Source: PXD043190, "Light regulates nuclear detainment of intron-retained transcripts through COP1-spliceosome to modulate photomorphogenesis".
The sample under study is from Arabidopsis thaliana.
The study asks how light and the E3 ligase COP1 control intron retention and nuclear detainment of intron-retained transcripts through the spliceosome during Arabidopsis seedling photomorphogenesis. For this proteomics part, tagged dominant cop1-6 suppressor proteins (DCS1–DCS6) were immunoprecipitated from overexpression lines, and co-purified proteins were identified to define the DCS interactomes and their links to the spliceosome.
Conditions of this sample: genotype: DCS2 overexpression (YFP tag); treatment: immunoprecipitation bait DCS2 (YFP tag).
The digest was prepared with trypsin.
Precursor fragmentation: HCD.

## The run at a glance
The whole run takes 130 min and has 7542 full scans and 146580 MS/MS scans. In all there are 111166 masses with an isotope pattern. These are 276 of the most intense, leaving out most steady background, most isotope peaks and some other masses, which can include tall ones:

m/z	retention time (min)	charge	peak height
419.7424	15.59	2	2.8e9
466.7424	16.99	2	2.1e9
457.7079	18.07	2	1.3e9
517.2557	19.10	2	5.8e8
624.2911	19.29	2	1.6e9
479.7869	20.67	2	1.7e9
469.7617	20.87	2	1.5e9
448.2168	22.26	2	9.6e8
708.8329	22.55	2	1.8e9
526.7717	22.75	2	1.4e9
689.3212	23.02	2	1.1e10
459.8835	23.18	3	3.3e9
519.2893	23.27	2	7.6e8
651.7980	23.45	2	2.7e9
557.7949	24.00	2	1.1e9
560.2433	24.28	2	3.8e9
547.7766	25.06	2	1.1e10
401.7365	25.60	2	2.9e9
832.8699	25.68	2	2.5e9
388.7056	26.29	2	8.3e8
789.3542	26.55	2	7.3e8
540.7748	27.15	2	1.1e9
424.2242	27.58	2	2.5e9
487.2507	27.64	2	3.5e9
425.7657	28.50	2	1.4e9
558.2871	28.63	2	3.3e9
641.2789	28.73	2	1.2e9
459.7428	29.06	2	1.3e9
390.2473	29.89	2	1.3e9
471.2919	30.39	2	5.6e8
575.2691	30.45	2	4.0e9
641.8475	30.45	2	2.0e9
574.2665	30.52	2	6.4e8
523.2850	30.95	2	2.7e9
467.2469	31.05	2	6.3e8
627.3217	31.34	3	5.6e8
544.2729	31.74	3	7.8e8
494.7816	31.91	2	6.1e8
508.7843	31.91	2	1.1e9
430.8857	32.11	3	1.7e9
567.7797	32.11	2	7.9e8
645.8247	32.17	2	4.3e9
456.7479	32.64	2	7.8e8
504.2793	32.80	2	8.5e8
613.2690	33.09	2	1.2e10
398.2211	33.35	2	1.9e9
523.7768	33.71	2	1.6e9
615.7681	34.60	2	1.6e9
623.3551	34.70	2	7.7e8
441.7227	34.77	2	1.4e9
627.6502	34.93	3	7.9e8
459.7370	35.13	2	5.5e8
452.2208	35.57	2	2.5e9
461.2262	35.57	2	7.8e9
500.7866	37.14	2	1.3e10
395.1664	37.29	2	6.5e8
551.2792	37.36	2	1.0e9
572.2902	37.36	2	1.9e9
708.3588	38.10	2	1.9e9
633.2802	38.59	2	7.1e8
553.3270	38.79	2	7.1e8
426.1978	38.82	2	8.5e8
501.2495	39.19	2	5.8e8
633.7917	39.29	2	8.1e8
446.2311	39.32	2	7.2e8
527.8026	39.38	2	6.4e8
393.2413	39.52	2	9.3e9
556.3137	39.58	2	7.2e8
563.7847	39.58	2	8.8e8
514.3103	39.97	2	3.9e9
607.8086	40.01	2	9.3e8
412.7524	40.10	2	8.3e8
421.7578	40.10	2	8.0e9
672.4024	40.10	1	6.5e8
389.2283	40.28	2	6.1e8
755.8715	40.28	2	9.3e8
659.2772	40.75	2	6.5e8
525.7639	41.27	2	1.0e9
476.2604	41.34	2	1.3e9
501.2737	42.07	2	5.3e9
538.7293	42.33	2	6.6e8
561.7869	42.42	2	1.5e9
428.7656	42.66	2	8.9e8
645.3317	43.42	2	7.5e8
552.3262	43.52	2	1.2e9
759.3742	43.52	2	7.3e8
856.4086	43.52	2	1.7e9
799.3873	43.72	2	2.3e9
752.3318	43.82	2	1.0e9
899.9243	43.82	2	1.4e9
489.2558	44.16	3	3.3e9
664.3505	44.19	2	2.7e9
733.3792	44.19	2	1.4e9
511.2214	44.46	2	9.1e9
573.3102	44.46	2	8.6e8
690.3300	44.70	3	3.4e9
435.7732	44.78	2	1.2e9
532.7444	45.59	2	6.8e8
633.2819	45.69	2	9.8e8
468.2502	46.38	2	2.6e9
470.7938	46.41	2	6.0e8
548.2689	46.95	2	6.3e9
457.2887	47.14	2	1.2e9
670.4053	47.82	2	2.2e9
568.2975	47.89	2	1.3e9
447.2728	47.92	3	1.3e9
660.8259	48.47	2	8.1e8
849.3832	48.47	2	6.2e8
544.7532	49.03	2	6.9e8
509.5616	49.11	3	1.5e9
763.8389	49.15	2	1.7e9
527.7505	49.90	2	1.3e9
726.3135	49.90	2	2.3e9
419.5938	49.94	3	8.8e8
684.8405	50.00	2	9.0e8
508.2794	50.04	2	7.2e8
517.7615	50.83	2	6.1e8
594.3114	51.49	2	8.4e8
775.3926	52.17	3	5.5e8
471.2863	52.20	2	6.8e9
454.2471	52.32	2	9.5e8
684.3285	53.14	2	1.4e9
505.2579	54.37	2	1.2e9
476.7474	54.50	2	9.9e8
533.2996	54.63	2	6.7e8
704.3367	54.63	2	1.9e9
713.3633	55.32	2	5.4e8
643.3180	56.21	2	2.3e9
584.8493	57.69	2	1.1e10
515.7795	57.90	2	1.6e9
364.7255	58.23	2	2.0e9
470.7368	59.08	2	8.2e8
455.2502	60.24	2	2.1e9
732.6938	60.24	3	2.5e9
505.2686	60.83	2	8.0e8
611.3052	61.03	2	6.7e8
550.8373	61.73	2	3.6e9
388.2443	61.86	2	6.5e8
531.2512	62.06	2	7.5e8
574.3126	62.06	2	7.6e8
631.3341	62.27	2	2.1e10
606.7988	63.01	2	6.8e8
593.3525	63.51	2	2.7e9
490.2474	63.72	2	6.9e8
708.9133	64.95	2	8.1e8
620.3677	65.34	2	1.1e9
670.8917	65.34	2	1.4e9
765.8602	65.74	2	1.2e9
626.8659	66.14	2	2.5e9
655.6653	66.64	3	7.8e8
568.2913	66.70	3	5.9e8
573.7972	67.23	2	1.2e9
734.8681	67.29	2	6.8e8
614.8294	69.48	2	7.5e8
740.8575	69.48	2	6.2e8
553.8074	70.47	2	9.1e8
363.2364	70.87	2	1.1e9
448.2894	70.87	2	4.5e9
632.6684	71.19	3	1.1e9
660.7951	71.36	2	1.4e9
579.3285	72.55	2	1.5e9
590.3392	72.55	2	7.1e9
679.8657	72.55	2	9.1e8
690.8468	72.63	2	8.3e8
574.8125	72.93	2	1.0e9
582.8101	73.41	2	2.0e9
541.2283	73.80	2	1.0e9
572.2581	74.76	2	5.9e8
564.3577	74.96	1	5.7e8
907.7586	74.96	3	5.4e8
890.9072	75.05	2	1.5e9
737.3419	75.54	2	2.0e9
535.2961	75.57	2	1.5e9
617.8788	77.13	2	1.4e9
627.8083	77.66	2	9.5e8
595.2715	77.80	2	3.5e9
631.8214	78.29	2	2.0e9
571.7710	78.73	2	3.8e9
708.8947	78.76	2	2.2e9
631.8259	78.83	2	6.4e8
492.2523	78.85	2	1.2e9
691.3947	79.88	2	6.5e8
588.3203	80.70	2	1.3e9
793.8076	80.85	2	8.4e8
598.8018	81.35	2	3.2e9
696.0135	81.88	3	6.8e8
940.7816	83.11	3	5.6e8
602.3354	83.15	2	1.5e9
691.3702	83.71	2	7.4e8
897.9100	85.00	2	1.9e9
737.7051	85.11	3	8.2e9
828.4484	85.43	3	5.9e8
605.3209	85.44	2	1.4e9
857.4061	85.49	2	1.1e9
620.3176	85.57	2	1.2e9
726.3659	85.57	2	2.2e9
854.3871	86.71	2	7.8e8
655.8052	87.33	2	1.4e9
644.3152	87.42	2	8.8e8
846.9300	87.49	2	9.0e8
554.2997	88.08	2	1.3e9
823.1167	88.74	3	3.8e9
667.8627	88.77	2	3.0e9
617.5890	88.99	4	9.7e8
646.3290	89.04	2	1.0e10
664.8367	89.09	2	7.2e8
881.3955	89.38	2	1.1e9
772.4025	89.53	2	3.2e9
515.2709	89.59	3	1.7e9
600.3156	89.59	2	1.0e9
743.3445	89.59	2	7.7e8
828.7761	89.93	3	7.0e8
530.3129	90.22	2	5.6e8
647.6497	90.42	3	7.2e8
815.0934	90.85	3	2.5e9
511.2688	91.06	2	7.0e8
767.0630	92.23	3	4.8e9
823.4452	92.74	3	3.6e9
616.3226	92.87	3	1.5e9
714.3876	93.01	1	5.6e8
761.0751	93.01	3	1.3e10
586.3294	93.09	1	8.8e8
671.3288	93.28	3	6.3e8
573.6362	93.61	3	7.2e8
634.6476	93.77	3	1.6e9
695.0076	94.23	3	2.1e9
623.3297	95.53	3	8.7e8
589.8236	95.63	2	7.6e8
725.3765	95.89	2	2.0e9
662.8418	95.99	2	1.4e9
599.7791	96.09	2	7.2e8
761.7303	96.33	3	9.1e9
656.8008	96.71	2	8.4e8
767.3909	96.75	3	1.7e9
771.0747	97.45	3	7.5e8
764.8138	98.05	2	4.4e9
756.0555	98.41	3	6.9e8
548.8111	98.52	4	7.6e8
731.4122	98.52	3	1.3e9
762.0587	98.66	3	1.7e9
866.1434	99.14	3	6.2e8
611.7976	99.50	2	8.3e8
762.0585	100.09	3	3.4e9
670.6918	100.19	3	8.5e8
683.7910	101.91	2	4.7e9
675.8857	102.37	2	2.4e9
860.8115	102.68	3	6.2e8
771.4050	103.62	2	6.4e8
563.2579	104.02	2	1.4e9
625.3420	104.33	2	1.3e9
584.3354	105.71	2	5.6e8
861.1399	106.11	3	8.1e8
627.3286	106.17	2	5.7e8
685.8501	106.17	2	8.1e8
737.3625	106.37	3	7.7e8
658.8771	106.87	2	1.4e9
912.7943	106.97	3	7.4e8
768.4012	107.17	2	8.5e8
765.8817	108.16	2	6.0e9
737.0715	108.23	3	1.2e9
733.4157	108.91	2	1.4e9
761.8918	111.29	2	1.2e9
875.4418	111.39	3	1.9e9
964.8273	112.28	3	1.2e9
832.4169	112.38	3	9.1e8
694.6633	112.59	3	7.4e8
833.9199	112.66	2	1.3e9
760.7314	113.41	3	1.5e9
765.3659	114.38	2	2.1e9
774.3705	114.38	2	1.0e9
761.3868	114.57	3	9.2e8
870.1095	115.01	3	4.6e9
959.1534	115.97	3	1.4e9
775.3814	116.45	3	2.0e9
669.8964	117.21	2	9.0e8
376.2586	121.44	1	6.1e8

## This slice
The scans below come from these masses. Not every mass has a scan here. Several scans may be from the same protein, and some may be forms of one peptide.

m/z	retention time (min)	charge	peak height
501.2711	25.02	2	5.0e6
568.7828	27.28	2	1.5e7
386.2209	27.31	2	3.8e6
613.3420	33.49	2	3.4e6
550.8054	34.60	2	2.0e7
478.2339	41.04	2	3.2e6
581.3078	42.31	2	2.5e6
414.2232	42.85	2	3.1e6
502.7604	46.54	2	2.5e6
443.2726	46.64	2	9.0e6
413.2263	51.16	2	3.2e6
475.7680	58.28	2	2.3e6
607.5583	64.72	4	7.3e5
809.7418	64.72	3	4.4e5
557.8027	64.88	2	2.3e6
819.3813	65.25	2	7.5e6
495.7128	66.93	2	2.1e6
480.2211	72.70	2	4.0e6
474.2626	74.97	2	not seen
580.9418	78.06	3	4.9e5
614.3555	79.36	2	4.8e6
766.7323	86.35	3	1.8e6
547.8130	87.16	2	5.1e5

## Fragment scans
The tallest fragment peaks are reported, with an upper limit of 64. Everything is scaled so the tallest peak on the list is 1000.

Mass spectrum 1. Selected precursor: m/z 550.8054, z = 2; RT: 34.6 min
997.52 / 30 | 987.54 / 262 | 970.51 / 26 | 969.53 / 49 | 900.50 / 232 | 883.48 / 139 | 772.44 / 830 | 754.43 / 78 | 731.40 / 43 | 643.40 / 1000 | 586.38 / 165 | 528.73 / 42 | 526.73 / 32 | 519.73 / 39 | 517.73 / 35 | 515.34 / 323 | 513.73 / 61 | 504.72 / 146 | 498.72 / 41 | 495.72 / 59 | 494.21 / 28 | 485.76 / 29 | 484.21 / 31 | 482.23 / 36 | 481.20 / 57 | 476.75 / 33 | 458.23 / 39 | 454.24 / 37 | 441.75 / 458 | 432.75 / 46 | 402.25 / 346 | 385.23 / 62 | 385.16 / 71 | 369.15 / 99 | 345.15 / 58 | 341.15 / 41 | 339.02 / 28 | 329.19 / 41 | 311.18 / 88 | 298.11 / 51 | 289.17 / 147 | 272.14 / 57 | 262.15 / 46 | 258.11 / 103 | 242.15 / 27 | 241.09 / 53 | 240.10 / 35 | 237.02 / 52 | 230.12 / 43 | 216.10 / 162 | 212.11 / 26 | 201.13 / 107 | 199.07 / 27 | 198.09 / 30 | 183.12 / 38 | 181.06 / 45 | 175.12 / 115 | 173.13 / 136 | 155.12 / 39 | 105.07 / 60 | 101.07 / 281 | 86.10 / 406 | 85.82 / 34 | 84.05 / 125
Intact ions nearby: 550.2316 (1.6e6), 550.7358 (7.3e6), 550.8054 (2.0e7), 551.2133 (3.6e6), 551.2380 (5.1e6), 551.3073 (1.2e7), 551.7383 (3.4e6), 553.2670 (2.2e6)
Assignments:
imm E-H2O 84.05
imm L/I 86.10
imm Q 101.07
a2 173.13
y1 175.12
b2-H2O 183.12
internal SQ-H2O 198.09
b2 201.13
internal SQ 216.10
internal QE-CO 230.12
internal QE-H2O 240.10
internal GAI 242.15
internal QE 258.11
y2-NH3 272.14
y2 289.17
b3-H2O 311.18
b3 329.19
internal SQE 345.15
y3-NH3 385.23
y3 402.25
y8-H2O^2 441.75
b4 458.23
y9-NH3^2 485.76
y4 515.34
y5 586.38
y6 643.40
y7-H2O 754.43
y7 772.44
y8-NH3 883.48
y8 900.50
y9-H2O 969.53
y9-NH3 970.51
y9 987.54
Peptide call: LSQEGAIINR (0.99)
Source protein: Dihydroorotate dehydrogenase (quinone), mitochondrial (PYRD, P32746)

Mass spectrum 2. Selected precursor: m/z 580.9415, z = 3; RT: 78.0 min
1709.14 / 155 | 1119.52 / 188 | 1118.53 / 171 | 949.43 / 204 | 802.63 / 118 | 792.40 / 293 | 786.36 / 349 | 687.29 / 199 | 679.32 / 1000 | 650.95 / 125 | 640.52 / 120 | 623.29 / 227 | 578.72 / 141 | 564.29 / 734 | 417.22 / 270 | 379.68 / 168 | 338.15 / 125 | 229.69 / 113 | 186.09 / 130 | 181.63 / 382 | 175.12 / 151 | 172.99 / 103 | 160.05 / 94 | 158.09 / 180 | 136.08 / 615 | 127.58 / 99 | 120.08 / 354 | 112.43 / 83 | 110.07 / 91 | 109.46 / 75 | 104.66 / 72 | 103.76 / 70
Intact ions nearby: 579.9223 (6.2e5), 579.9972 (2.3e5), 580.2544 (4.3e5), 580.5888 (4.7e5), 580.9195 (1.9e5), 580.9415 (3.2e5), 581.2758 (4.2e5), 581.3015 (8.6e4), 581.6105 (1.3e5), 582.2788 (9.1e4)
Assignments:
imm H 110.07
imm F 120.08
imm Y 136.08
y1-NH3 158.09
y1 175.12
internal EHA 338.15
y3 417.22
y4 564.29
b5 623.29
y5 679.32
b6 786.36
y6 792.40
b7 949.43
y8 1118.53
Peptide call: VWEHAYYLDFQNR (0.99)
Source protein: Superoxide dismutase [Fe] 1, chloroplastic (FSD1, P21276)

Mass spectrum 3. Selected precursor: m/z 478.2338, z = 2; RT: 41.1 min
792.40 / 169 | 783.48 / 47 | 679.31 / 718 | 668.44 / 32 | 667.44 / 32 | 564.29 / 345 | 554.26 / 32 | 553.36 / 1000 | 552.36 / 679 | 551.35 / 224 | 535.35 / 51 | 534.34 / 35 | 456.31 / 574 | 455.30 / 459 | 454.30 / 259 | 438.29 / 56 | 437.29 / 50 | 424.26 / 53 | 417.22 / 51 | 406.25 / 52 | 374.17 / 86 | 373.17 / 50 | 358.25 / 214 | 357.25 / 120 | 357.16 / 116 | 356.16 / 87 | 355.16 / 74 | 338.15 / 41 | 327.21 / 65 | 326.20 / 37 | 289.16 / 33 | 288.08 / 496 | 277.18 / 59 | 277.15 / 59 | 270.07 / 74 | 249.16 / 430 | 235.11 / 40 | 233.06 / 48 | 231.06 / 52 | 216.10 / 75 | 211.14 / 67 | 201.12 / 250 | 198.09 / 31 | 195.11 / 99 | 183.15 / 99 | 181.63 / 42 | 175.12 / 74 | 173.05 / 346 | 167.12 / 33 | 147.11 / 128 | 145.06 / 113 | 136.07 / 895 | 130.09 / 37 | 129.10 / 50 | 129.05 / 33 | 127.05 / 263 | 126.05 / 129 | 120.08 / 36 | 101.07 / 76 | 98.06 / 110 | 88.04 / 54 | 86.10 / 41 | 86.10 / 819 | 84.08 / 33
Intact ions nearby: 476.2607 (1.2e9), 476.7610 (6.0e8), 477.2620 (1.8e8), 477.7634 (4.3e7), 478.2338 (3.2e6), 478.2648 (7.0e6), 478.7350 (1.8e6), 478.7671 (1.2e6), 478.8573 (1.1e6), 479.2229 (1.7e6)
Compared with scan 2, this peptide measures about 785.35 Da lighter. Shared peaks include scan 2's y1, y3, y4, y5 and y6.
Assignments:
imm L/I 86.10
imm D 88.04
imm Q 101.07
imm F 120.08
imm Y 136.07
y1 175.12
a2 249.16
b2 277.15
y2 289.16
b3-H2O 374.17
y3 417.22
y4 564.29
y5 679.31
y6 792.40
Peptide call: YLDFQNR (0.99)
Source protein: Superoxide dismutase [Fe] 1, chloroplastic (FSD1, P21276)

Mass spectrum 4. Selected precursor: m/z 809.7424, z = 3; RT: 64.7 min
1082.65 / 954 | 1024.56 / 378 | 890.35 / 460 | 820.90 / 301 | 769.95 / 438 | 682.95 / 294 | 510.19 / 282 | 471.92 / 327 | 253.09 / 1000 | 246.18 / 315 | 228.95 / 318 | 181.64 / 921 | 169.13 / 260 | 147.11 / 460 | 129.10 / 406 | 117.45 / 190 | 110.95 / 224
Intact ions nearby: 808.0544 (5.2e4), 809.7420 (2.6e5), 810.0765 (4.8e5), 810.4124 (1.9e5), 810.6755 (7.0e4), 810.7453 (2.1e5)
Assignments:
y1-H2O 129.10
y1 147.11
y2 246.18
b2 253.09
b4 510.19
b8 890.35
y10 1082.65
Peptide call: DHQEAGHDPTEKPVVVDLVDVK (0.90)
Source protein: Indole-3-acetic acid-amido synthetase GH3.15 (GH3.15, Q8GZ29)

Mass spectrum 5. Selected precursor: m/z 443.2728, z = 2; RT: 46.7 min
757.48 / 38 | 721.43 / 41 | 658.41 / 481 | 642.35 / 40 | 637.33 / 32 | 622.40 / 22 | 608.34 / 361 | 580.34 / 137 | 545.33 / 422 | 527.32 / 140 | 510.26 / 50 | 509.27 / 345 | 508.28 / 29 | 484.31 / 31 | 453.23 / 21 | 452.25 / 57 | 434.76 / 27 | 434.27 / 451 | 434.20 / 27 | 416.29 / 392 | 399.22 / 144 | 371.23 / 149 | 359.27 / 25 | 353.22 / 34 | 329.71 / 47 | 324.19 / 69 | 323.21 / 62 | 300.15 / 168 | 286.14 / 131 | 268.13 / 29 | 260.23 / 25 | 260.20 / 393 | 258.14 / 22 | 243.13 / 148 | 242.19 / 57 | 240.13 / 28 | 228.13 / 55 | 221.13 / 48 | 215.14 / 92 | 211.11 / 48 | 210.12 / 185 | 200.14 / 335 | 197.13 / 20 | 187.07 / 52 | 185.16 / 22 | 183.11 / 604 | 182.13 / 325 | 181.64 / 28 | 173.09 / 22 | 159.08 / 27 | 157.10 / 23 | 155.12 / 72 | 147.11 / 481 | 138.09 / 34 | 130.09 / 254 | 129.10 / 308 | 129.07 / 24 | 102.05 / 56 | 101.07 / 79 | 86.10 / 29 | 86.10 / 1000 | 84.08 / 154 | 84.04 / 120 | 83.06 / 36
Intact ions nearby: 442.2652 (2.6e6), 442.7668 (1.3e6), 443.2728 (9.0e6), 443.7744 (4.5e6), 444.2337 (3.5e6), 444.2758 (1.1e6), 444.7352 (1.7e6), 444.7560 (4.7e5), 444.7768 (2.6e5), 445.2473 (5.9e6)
Assignments:
imm E-H2O 84.04
imm K-NH3 84.08
imm L/I 86.10
a1 101.07
imm E 102.05
y1-H2O 129.10
y1-NH3 130.09
y1 147.11
internal GV 157.10
internal EG-CO 159.08
internal EG 187.07
a2 200.14
b2-H2O 210.12
b2-NH3 211.11
internal LE-CO 215.14
b2 228.13
y2-H2O 242.19
internal LE 243.13
y2 260.20
internal EGV-H2O 268.13
internal EGV 286.14
internal LEG 300.15
b3-H2O 323.21
b3-NH3 324.19
y6^2 329.71
y3 359.27
internal VLEG 399.22
y4 416.29
precursor-H2O^2 434.27
precursor-NH3^2 434.76
b4-H2O 452.25
b4-NH3 453.23
b5-H2O 509.27
b5-NH3 510.26
y5-H2O 527.32
y5 545.33
b6-H2O 608.34
y6 658.41
b7-H2O 721.43
y7 757.48
Peptide call: QVLEGVIK (0.99)
Source protein: Protein EXPORTIN 1A (XPO1, Q9SMV6) (or a close relative)

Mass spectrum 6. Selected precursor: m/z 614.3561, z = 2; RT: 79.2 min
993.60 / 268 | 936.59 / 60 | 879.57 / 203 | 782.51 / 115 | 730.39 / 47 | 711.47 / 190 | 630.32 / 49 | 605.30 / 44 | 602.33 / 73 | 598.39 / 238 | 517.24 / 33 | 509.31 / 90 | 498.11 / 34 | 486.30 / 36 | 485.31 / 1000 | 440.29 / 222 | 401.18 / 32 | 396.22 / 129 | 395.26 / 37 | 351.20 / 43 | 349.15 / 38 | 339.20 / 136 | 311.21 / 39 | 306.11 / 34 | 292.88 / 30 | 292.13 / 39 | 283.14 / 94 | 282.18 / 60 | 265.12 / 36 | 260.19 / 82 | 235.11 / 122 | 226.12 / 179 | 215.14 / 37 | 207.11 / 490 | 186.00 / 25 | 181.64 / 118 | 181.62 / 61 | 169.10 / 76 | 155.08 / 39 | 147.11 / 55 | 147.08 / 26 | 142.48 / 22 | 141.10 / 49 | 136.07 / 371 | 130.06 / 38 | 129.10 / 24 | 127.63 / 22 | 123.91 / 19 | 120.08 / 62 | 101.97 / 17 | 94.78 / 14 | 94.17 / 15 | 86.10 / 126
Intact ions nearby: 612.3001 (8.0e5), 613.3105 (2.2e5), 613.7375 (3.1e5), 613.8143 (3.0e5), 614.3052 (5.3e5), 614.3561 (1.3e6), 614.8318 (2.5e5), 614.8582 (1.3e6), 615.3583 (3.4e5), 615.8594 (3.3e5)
Assignments:
imm L/I 86.10
y1-H2O 129.10
imm Y 136.07
internal PA-CO 141.10
y1 147.11
internal GP 155.08
internal PA 169.10
a2 207.11
internal PQ 226.12
b2 235.11
y2 260.19
internal PAL 282.18
internal GGPA 283.14
b3 292.13
internal IPQ 339.20
b4 349.15
y8^2 440.29
y4 485.31
b6 517.24
y5 598.39
a7 602.33
b7 630.32
y6 711.47
y7 782.51
y8 879.57
y9 936.59
y10 993.60
Peptide call: AYGGPALIPQIK (0.99)
Source protein: Dihydroorotate dehydrogenase (quinone), mitochondrial (PYRD, P32746)

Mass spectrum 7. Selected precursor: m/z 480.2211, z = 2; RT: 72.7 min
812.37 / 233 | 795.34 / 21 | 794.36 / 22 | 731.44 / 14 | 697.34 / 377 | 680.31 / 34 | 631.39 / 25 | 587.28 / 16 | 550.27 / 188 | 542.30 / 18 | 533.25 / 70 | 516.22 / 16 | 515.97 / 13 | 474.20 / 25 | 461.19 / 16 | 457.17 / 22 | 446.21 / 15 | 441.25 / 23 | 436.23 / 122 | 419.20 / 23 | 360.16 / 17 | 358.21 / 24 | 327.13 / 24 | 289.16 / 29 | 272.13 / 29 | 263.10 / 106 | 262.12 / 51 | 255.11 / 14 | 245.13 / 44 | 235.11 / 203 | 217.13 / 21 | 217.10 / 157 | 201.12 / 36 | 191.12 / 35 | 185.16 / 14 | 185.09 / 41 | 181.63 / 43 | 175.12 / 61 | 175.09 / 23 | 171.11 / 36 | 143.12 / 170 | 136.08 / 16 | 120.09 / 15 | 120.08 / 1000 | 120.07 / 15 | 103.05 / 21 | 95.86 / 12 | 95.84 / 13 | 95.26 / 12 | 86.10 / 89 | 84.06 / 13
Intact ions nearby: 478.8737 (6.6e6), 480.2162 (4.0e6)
Assignments:
imm F 120.08
y1 175.12
a2 235.11
internal FN 262.12
b2 263.10
y2-NH3 272.13
y2 289.16
y3-NH3 419.20
y3 436.23
y4-NH3 533.25
y4 550.27
y5-NH3 680.31
y5 697.34
y6-H2O 794.36
y6-NH3 795.34
y6 812.37
Peptide call: FDFNFNR (0.99)
Source protein: Alanine--tRNA ligase, chloroplastic/mitochondrial (EMB86, Q9FFC7)

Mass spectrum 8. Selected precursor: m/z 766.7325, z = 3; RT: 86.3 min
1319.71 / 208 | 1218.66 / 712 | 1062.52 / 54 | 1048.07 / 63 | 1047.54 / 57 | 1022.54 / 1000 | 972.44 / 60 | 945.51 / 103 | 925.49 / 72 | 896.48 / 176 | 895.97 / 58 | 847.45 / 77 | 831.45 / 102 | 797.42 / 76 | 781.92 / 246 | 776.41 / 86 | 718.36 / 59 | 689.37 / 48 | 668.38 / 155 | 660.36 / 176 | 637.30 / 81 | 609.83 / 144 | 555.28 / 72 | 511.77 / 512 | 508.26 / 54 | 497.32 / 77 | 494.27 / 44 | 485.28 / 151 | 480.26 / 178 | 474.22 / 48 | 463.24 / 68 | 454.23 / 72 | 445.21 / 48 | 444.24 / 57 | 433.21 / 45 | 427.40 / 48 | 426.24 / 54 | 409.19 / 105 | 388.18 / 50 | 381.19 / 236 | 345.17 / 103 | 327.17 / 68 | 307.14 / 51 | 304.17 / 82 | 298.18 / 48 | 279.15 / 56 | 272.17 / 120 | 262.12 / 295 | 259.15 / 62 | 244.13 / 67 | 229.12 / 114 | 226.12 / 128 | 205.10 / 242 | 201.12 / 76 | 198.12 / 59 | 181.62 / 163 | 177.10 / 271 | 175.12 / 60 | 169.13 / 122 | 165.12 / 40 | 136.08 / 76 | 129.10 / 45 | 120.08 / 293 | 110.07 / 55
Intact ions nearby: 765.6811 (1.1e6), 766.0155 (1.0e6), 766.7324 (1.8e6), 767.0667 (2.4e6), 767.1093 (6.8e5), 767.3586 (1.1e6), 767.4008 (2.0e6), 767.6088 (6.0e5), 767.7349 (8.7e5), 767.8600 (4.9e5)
Assignments:
imm F 120.08
y1 175.12
a2 177.10
internal PQ-CO 198.12
internal VT 201.12
b2 205.10
internal PQ 226.12
internal VE 229.12
b3 262.12
y2 272.17
internal GFV 304.17
internal GSVT 345.17
a4 381.19
b4 409.19
internal GFVE 433.21
internal VPQE 454.23
y8^2 463.24
a5 480.26
y4 497.32
b5 508.26
y9^2 511.77
y11^2 609.83
b6 637.30
y12^2 660.36
y6 668.38
b7-H2O 718.36
y15^2 781.92
y7 797.42
y16^2 831.45
y17^2 895.97
y8 925.49
y18^2 945.51
y9 1022.54
y20^2 1047.54
b11-H2O 1062.52
y11 1218.66
y12 1319.71
Peptide call: GFGFVEVGSVTPVPQEGNPKPR (0.99)
Source protein: Dihydroorotate dehydrogenase (quinone), mitochondrial (PYRD, P32746)

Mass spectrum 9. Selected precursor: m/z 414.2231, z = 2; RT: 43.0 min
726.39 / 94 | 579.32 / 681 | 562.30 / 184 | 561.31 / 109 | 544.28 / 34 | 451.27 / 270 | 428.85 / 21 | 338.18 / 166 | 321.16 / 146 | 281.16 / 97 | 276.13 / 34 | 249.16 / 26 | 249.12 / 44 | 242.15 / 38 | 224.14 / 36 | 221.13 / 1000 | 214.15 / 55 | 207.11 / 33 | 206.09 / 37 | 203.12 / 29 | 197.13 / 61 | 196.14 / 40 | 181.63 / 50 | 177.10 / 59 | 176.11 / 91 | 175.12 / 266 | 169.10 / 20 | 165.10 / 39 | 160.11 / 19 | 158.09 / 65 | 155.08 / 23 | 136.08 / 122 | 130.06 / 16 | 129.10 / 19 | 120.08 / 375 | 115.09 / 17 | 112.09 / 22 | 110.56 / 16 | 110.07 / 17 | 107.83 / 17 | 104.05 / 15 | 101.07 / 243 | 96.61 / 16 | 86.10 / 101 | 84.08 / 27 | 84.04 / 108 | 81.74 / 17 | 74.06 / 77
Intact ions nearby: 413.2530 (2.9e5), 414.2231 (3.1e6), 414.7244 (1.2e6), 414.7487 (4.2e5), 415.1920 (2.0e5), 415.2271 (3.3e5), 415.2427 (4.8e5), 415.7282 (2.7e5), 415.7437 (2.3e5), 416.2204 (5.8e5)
Assignments:
a1 74.06
imm L/I 86.10
imm R-NH3 112.09
imm F 120.08
imm Y 136.08
y1-NH3 158.09
y1 175.12
a2 221.13
internal AGL 242.15
b2 249.12
internal FAG 276.13
y2-NH3 321.16
y2 338.18
y3 451.27
y5-NH3 562.30
y5 579.32
y6 726.39
Peptide call: TFAGLYR (0.98)
Source protein: a variant or close relative of Indole-3-acetic acid-amido synthetase GH3.15 (GH3.15, Q8GZ29)

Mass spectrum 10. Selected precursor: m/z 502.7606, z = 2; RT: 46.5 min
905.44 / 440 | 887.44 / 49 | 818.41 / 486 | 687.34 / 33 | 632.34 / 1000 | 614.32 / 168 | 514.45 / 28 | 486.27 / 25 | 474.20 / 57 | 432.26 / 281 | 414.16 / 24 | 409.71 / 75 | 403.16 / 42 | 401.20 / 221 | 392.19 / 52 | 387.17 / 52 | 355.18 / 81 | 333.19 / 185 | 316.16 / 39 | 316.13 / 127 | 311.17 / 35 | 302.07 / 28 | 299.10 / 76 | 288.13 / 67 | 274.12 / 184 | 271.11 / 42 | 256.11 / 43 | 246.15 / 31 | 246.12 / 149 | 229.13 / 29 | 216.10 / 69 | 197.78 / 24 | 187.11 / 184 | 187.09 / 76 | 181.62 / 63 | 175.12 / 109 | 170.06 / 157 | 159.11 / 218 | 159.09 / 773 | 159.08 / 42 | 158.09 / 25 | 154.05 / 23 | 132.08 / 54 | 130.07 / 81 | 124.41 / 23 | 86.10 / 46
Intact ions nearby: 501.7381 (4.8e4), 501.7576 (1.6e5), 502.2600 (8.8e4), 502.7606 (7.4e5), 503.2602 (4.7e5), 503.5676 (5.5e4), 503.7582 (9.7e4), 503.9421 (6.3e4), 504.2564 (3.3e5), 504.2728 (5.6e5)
Assignments:
y1-NH3 158.09
internal SA 159.08
imm W 159.09
a2 159.11
y1 175.12
b2 187.11
y2-NH3 229.13
internal SW-CO 246.12
y2 246.15
internal SW-H2O 256.11
internal SW 274.12
internal WE-CO 288.13
internal WE 316.13
y3-NH3 316.16
y3 333.19
b3-H2O 355.18
internal WEA 387.17
y7-NH3^2 401.20
internal SWE 403.16
y7^2 409.71
y4 432.26
internal SWEA 474.20
y6-H2O 614.32
y6 632.34
y7 818.41
y8-H2O 887.44
y8 905.44
Peptide call: VSWEAVSAR (0.99)
Source protein: Superoxide dismutase [Fe] 1, chloroplastic (FSD1, P21276)

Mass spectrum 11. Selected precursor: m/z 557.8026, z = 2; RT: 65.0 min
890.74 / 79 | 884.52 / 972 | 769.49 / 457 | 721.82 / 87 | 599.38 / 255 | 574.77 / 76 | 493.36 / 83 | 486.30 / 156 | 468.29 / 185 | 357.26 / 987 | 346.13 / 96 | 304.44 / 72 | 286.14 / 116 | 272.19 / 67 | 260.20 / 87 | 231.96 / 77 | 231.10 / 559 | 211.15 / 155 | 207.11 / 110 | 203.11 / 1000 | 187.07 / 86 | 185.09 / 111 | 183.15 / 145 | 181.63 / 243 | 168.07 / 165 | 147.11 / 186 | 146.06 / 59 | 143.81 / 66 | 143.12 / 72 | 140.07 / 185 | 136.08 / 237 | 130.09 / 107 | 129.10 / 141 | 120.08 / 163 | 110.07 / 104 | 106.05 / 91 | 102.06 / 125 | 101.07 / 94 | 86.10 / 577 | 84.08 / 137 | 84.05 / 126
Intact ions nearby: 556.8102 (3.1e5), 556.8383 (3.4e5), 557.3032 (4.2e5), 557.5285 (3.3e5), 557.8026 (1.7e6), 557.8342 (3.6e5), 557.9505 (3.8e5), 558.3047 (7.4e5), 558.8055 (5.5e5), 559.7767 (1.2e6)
Assignments:
imm E-H2O 84.05
imm K-NH3 84.08
imm L/I 86.10
imm E 102.06
y1-H2O 129.10
y1-NH3 130.09
y1 147.11
internal PL-CO 183.15
a2 203.11
internal PL 211.15
b2 231.10
y2 260.20
internal DGL 286.14
b3 346.13
y3 357.26
y4-H2O 468.29
y4 486.30
y5 599.38
y7 769.49
y8 884.52
Peptide call: TEDGLLEPLK (0.99)
Source protein: Alanine--tRNA ligase, chloroplastic/mitochondrial (EMB86, Q9FFC7)

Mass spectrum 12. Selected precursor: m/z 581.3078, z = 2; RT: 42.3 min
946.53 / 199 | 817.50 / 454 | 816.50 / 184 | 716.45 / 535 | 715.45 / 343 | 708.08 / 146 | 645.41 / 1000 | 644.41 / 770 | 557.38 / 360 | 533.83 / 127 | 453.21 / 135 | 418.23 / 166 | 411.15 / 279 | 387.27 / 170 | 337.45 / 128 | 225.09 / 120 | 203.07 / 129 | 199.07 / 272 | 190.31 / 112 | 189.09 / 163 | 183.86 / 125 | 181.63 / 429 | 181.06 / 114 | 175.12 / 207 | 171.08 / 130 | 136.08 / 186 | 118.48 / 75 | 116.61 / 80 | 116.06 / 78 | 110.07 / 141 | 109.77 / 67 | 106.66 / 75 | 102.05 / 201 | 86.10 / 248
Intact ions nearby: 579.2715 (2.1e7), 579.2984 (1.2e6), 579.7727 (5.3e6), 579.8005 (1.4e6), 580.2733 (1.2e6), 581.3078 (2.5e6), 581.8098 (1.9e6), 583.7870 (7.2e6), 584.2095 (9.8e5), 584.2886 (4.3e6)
Assignments:
imm L/I 86.10
a1 102.05
y1 175.12
a2 189.09
b2-H2O 199.07
y3 387.27
y5 557.38
y6 644.41
y7 715.45
y8 816.50
Peptide call: ESETASGILVR (0.99)
Source protein: a variant or close relative of Indole-3-acetic acid-amido synthetase GH3.15 (GH3.15, Q8GZ29)

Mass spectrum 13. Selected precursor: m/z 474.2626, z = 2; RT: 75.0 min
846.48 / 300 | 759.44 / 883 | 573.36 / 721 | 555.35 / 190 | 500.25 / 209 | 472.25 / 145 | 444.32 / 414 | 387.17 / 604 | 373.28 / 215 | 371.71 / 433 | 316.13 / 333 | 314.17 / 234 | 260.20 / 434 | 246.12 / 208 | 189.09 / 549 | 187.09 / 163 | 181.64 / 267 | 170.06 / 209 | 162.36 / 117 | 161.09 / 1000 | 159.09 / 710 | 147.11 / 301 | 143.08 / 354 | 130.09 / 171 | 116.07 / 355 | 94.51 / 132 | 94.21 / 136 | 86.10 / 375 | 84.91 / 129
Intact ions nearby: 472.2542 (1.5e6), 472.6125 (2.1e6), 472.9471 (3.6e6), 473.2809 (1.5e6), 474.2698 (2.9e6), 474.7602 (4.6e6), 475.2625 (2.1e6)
Assignments:
imm L/I 86.10
y1-NH3 130.09
y1 147.11
imm W 159.09
a2 161.09
b2 189.09
y2 260.20
internal WE 316.13
y6-NH3^2 371.71
y3 373.28
internal WEA 387.17
y4 444.32
y5-H2O 555.35
y5 573.36
y6 759.44
y7 846.48
Peptide call: TSWEAILK (0.99)
Source protein: Indole-3-acetic acid-amido synthetase GH3.15 (GH3.15, Q8GZ29)

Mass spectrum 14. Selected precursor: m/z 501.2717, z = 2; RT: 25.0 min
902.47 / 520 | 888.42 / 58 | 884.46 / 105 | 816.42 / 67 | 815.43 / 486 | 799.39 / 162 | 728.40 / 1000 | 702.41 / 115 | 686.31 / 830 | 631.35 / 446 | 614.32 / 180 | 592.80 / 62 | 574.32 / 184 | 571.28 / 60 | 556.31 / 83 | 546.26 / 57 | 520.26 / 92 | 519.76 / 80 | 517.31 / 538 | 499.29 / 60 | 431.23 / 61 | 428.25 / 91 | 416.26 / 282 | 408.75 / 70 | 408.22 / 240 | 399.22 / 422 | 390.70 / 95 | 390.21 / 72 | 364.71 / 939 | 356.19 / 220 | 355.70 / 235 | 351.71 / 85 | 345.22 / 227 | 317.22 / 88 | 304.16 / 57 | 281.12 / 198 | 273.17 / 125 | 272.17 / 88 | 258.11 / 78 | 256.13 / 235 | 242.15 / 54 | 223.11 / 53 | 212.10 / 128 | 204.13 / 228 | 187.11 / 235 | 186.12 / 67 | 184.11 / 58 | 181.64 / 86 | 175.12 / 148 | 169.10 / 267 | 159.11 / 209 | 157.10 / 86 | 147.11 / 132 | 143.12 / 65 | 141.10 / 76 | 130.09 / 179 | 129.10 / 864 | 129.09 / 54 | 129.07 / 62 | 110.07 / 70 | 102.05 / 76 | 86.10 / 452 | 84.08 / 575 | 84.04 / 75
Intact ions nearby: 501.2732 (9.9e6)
Assignments:
imm L/I 86.10
internal AG 129.07
a2 159.11
b2-H2O 169.10
y1 175.12
internal PN-CO 184.11
b2 187.11
internal PN 212.10
internal AGL 242.15
b3-H2O 256.13
y3 345.22
y7-H2O^2 355.70
y7-NH3^2 356.19
y7^2 364.71
y8-H2O^2 399.22
y8^2 408.22
y4 416.26
y5-H2O 499.29
y5 517.31
y6-NH3 614.32
y6 631.35
y7 728.40
y8 815.43
y9-H2O 884.46
y9 902.47
Peptide call: VSSPNTAGLR (0.99)
Source protein: Dihydroorotate dehydrogenase (quinone), mitochondrial (PYRD, P32746)

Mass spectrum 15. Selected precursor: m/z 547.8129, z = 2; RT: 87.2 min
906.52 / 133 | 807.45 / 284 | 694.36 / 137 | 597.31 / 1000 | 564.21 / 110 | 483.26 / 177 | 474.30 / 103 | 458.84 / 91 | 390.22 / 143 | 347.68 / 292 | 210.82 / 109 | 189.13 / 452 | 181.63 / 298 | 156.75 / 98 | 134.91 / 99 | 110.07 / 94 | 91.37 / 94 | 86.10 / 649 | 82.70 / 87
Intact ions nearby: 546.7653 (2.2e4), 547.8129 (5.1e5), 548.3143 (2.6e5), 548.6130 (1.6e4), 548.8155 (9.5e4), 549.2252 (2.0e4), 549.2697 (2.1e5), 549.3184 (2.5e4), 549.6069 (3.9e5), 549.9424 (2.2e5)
Assignments:
imm L/I 86.10
y2 189.13
b5 483.26
b6 597.31
b7 694.36
b8 807.45
b9 906.52
Peptide call: TPNAVNPLVLG (0.98)
Source protein: Superoxide dismutase [Fe] 1, chloroplastic (FSD1, P21276)

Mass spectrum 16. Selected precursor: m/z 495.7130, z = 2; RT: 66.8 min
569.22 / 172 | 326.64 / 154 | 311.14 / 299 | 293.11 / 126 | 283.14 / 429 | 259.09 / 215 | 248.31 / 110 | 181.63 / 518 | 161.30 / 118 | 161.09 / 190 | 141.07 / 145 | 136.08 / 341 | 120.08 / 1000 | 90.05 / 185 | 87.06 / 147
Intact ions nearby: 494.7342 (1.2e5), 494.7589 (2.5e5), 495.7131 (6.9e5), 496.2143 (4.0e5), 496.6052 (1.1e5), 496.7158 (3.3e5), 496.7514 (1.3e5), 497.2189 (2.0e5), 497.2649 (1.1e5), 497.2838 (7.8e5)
Assignments:
imm N 87.06
y1 90.05
imm F 120.08
imm Y 136.08
y2 161.09
internal EE 259.09
a2 283.14
internal YE 293.11
b2 311.14
b4 569.22
Peptide call: FYEEFNAA (0.98)
Source protein: Superoxide dismutase [Fe] 1, chloroplastic (FSD1, P21276)

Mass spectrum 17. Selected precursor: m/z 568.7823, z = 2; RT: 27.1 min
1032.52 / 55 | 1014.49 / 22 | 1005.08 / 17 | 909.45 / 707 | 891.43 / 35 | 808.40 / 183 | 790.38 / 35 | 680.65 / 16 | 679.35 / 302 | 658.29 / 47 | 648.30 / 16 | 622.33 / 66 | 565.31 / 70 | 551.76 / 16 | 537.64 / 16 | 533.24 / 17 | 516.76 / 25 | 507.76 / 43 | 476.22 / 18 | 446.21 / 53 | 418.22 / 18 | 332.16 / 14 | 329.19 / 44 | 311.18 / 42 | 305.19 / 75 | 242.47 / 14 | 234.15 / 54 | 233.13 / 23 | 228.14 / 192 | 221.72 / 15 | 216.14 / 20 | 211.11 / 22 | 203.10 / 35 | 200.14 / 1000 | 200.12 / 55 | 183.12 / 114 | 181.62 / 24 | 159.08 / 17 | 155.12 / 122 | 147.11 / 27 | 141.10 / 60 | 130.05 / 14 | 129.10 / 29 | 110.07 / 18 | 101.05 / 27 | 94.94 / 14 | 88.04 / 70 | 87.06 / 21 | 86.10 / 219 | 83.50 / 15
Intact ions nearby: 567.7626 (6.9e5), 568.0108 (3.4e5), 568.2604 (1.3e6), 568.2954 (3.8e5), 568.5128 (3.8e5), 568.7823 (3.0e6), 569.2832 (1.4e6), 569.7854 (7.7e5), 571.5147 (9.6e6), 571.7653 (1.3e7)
Assignments:
imm L/I 86.10
a1 87.06
y1-H2O 129.10
y1 147.11
a2 200.14
b2-NH3 211.11
y2-H2O 216.14
b2 228.14
y2 234.15
y3 305.19
b3-H2O 311.18
b3 329.19
internal PYA 332.16
y5 565.31
y6 622.33
y7 679.35
y8-H2O 790.38
y8 808.40
y9-H2O 891.43
y9 909.45
Peptide call: NITEGGPYASK (0.99)
Source protein: Protein EXPORTIN 1A (XPO1, Q9SMV6)

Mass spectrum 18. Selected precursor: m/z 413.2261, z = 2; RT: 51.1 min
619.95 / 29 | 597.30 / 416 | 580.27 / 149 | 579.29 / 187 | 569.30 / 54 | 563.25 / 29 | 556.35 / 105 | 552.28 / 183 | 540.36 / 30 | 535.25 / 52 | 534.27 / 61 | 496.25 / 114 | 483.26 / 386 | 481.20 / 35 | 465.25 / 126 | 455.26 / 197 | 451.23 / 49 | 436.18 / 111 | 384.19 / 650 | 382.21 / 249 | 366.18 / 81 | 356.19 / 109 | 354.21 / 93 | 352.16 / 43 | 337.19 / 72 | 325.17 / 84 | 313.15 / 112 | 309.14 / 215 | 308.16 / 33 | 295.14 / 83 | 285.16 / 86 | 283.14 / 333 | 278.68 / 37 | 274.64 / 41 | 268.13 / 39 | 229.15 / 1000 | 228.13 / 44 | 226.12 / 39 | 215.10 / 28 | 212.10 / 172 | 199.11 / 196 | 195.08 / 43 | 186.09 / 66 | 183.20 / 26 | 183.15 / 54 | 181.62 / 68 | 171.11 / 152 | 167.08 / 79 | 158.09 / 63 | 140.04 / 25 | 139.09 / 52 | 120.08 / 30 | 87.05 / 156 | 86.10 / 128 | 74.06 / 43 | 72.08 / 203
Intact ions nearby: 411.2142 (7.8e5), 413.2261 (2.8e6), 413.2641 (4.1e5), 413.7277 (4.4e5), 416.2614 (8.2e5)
Assignments:
imm V 72.08
a1 74.06
imm L/I 86.10
imm N 87.05
internal NA-CO 158.09
a2 171.11
internal NA 186.09
b2 199.11
internal PN 212.10
y2 229.15
internal PNA 283.14
a3 285.16
b3-H2O 295.14
b3 313.15
a4 356.19
b4-H2O 366.18
internal PNAV 382.21
b4 384.19
a5 455.26
b5-H2O 465.25
b5 483.26
internal PNAVN 496.25
a6 569.30
b6-H2O 579.29
b6-NH3 580.27
b6 597.30
Peptide call: TPNAVNPL (0.95)
Source protein: Superoxide dismutase [Fe] 1, chloroplastic (FSD1, P21276) (or a close relative)

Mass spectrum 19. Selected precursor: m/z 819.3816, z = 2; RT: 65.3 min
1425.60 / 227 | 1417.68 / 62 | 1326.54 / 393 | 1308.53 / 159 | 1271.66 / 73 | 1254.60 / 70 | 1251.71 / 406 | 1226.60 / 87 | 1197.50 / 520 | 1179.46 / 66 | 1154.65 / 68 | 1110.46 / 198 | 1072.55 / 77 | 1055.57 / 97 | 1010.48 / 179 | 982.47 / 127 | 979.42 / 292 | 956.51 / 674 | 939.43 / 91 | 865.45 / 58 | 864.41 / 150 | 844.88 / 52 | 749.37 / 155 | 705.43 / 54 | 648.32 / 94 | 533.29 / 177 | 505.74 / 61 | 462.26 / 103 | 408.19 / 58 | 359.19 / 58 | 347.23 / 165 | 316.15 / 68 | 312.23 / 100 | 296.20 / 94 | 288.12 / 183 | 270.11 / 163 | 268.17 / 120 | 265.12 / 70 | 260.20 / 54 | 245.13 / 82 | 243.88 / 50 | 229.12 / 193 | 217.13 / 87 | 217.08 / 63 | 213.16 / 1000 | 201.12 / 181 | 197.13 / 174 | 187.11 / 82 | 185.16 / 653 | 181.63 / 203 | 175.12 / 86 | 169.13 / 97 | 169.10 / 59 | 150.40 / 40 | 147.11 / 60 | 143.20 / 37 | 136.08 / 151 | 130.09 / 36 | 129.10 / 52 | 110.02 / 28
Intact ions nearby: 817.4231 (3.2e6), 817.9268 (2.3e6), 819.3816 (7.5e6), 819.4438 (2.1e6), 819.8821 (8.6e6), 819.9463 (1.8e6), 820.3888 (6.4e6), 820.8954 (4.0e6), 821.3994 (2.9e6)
Assignments:
y1-H2O 129.10
y1-NH3 130.09
y1 147.11
a2 185.16
internal SL 201.12
b2 213.16
internal ES 217.08
internal VE 229.12
y2 260.20
internal TDA-H2O 270.11
internal TDA 288.12
b3 312.23
internal VES 316.15
y3 347.23
y4 462.26
y5 533.29
y6 648.32
y7 749.37
y9 979.42
y10 1110.46
y11 1197.50
y12-H2O 1308.53
y12 1326.54
y13 1425.60
Peptide call: VLVESMDDTDADSLK (0.99)
Source protein: Alanine--tRNA ligase, chloroplastic/mitochondrial (EMB86, Q9FFC7)

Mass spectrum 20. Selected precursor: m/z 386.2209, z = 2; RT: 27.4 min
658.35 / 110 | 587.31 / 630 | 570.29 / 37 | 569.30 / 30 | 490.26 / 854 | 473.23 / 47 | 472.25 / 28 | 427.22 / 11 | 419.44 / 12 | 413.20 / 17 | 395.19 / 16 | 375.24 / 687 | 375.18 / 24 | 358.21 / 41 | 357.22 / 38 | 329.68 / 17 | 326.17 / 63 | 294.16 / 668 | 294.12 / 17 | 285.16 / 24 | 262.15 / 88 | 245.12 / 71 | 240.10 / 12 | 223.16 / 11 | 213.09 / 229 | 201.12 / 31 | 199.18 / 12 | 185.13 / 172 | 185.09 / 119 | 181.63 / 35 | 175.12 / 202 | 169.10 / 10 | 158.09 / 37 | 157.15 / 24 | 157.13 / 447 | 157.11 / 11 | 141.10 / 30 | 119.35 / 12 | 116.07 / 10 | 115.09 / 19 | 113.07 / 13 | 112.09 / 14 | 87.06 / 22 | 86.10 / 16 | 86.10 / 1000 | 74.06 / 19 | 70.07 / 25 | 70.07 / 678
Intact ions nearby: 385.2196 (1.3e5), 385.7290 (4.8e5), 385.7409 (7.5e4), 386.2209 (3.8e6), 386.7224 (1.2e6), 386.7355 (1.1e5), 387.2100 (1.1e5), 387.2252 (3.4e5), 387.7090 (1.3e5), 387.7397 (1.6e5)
Assignments:
imm P 70.07
imm L/I 86.10
imm R-NH3 112.09
a2 157.13
y1-NH3 158.09
y1 175.12
internal PD-CO 185.09
b2 185.13
internal LS 201.12
internal PD 213.09
y2-NH3 245.12
y2 262.15
y5-H2O^2 285.16
y5^2 294.16
internal PDL 326.17
y6^2 329.68
y3-H2O 357.22
y3-NH3 358.21
y3 375.24
internal PDLS 413.20
y4-H2O 472.25
y4-NH3 473.23
y4 490.26
y5-H2O 569.30
y5-NH3 570.29
y5 587.31
y6 658.35
Peptide call: IAPDLSR (0.99)
Source protein: Dihydroorotate dehydrogenase (quinone), mitochondrial (PYRD, P32746)

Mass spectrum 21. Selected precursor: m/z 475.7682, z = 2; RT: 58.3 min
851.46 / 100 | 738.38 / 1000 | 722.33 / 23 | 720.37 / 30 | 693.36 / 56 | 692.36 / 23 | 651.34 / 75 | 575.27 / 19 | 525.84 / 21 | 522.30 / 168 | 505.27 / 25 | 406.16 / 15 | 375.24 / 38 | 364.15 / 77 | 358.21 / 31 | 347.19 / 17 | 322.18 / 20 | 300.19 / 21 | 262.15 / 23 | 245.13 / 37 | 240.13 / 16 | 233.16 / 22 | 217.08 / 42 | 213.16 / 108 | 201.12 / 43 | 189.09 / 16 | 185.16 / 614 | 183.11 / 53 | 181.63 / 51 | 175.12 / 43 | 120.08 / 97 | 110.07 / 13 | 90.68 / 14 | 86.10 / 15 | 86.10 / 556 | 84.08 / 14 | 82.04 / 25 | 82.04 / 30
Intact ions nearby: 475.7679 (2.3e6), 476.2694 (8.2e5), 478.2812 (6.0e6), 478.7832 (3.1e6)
Assignments:
imm L/I 86.10
imm F 120.08
y1 175.12
internal IS-H2O 183.11
a2 185.16
internal SE-CO 189.09
internal IS 201.12
b2 213.16
internal SE 217.08
y2-NH3 245.13
y2 262.15
b3 300.19
y3-NH3 358.21
internal SEF 364.15
y3 375.24
y4-NH3 505.27
y4 522.30
y5 651.34
y6-H2O 720.37
y6 738.38
y7 851.46
Peptide call: VISEFLSR (0.99)
Source protein: Indole-3-acetic acid-amido synthetase GH3.15 (GH3.15, Q8GZ29)

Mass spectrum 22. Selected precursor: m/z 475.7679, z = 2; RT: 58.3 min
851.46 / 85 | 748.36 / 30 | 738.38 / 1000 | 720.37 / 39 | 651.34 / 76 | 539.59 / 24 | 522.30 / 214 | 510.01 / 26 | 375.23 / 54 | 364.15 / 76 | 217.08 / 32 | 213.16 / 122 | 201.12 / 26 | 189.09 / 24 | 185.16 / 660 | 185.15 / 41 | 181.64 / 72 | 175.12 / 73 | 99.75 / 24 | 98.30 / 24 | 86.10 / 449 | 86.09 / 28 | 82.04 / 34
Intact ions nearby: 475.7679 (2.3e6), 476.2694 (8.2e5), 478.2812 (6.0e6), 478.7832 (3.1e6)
The same precursor as scan 21 and at about the same time. Shared peaks include scan 21's b2, y1, y3, y4, y5, y6 and y7.
Assignments:
imm L/I 86.10
y1 175.12
a2 185.16
internal SE-CO 189.09
internal IS 201.12
b2 213.16
internal SE 217.08
internal SEF 364.15
y3 375.23
y4 522.30
y5 651.34
y6-H2O 720.37
y6 738.38
y7 851.46
Peptide call: VISEFLSR (0.99)
Source protein: Indole-3-acetic acid-amido synthetase GH3.15 (GH3.15, Q8GZ29)

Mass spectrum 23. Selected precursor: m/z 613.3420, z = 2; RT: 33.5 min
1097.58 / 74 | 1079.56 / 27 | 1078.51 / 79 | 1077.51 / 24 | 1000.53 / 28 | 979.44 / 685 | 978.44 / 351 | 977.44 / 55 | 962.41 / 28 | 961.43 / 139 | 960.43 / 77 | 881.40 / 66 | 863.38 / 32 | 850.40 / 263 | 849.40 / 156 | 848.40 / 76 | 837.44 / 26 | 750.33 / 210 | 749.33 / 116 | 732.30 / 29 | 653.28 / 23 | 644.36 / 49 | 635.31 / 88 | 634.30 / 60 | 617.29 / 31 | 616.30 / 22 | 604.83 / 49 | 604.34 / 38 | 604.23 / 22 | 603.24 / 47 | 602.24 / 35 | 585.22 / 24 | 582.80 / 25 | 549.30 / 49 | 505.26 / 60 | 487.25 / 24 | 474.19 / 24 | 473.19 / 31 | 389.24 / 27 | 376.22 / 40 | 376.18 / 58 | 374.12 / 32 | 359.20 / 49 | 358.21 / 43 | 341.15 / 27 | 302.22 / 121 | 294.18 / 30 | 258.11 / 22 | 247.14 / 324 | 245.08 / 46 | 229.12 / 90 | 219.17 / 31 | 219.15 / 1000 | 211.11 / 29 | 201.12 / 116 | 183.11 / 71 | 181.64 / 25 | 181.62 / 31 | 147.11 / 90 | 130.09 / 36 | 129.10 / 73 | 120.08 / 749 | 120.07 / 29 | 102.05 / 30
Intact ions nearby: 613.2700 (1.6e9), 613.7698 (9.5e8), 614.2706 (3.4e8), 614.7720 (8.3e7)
Assignments:
imm E 102.05
y1-H2O 129.10
y1-NH3 130.09
y1 147.11
y3 389.24
y10^2 549.30
precursor-H2O^2 604.34
precursor-NH3^2 604.83
y6 644.36
b8 837.44
y9 1000.53
y10 1097.58
Peptide call: KPENLPSALEK (0.60)
Source protein: Alanine--tRNA ligase, chloroplastic/mitochondrial (EMB86, Q9FFC7), if the peptide is right
Probably mixed in: FVEVDEEQTK/2 at m/z 612.29, with b2 247.14, b3 376.18, y4 505.26, y5 634.30, y6 749.33, y7 848.40, y8 977.44

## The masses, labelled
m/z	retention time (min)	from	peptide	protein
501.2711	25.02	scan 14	VSSPNTAGLR	PYRD
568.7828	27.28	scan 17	NITEGGPYASK	XPO1
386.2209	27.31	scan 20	IAPDLSR	PYRD
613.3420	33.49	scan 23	KPENLPSALEK (uncertain)	EMB86, if the peptide is right
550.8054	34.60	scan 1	LSQEGAIINR	PYRD
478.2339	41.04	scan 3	YLDFQNR	FSD1
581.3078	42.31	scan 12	ESETASGILVR	a variant or close relative of GH3.15
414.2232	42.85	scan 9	TFAGLYR	a variant or close relative of GH3.15
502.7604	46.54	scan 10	VSWEAVSAR	FSD1
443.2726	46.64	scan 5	QVLEGVIK	XPO1 (or a close relative)
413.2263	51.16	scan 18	TPNAVNPL	FSD1 (or a close relative)
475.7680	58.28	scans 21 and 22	VISEFLSR	GH3.15
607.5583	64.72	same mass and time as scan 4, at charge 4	DHQEAGHDPTEKPVVVDLVDVK	GH3.15
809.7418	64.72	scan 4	DHQEAGHDPTEKPVVVDLVDVK	GH3.15
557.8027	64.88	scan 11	TEDGLLEPLK	EMB86
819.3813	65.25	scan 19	VLVESMDDTDADSLK	EMB86
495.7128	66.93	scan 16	FYEEFNAA	FSD1
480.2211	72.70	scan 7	FDFNFNR	EMB86
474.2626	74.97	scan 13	TSWEAILK	GH3.15
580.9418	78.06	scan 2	VWEHAYYLDFQNR	FSD1
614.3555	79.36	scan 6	AYGGPALIPQIK	PYRD
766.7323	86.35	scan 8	GFGFVEVGSVTPVPQEGNPKPR	PYRD
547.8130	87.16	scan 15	TPNAVNPLVLG	FSD1

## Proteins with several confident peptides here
- Scans 1, 6, 8, 14 and 20: 5 peptides of Dihydroorotate dehydrogenase (quinone), mitochondrial (PYRD, P32746). These scans cover residues 157-178, 182-191, 275-284, 320-326 and 425-436 of its 460 residues.
- Scans 2, 3, 10, 15, 16 and 18: 6 peptides of Superoxide dismutase [Fe] 1, chloroplastic (FSD1, P21276). These scans cover residues 120-127, 151-161, 170-182 and 195-203 of its 212 residues. 1 of the peptides could also come from a close relative.
- Scans 4, 9, 12, 13, 21 and 22: 5 peptides of Indole-3-acetic acid-amido synthetase GH3.15 (GH3.15, Q8GZ29) or of its close relatives.
- Scans 5 and 17: 2 peptides of Protein EXPORTIN 1A (XPO1, Q9SMV6). These scans cover residues 72-79 and 734-744 of its 1075 residues. 1 of the peptides could also come from a close relative.
- Scans 7, 11 and 19: 3 peptides of Alanine--tRNA ligase, chloroplastic/mitochondrial (EMB86, Q9FFC7). These scans cover residues 282-291, 687-693 and 868-882 of its 978 residues. Scan 23 may belong here too.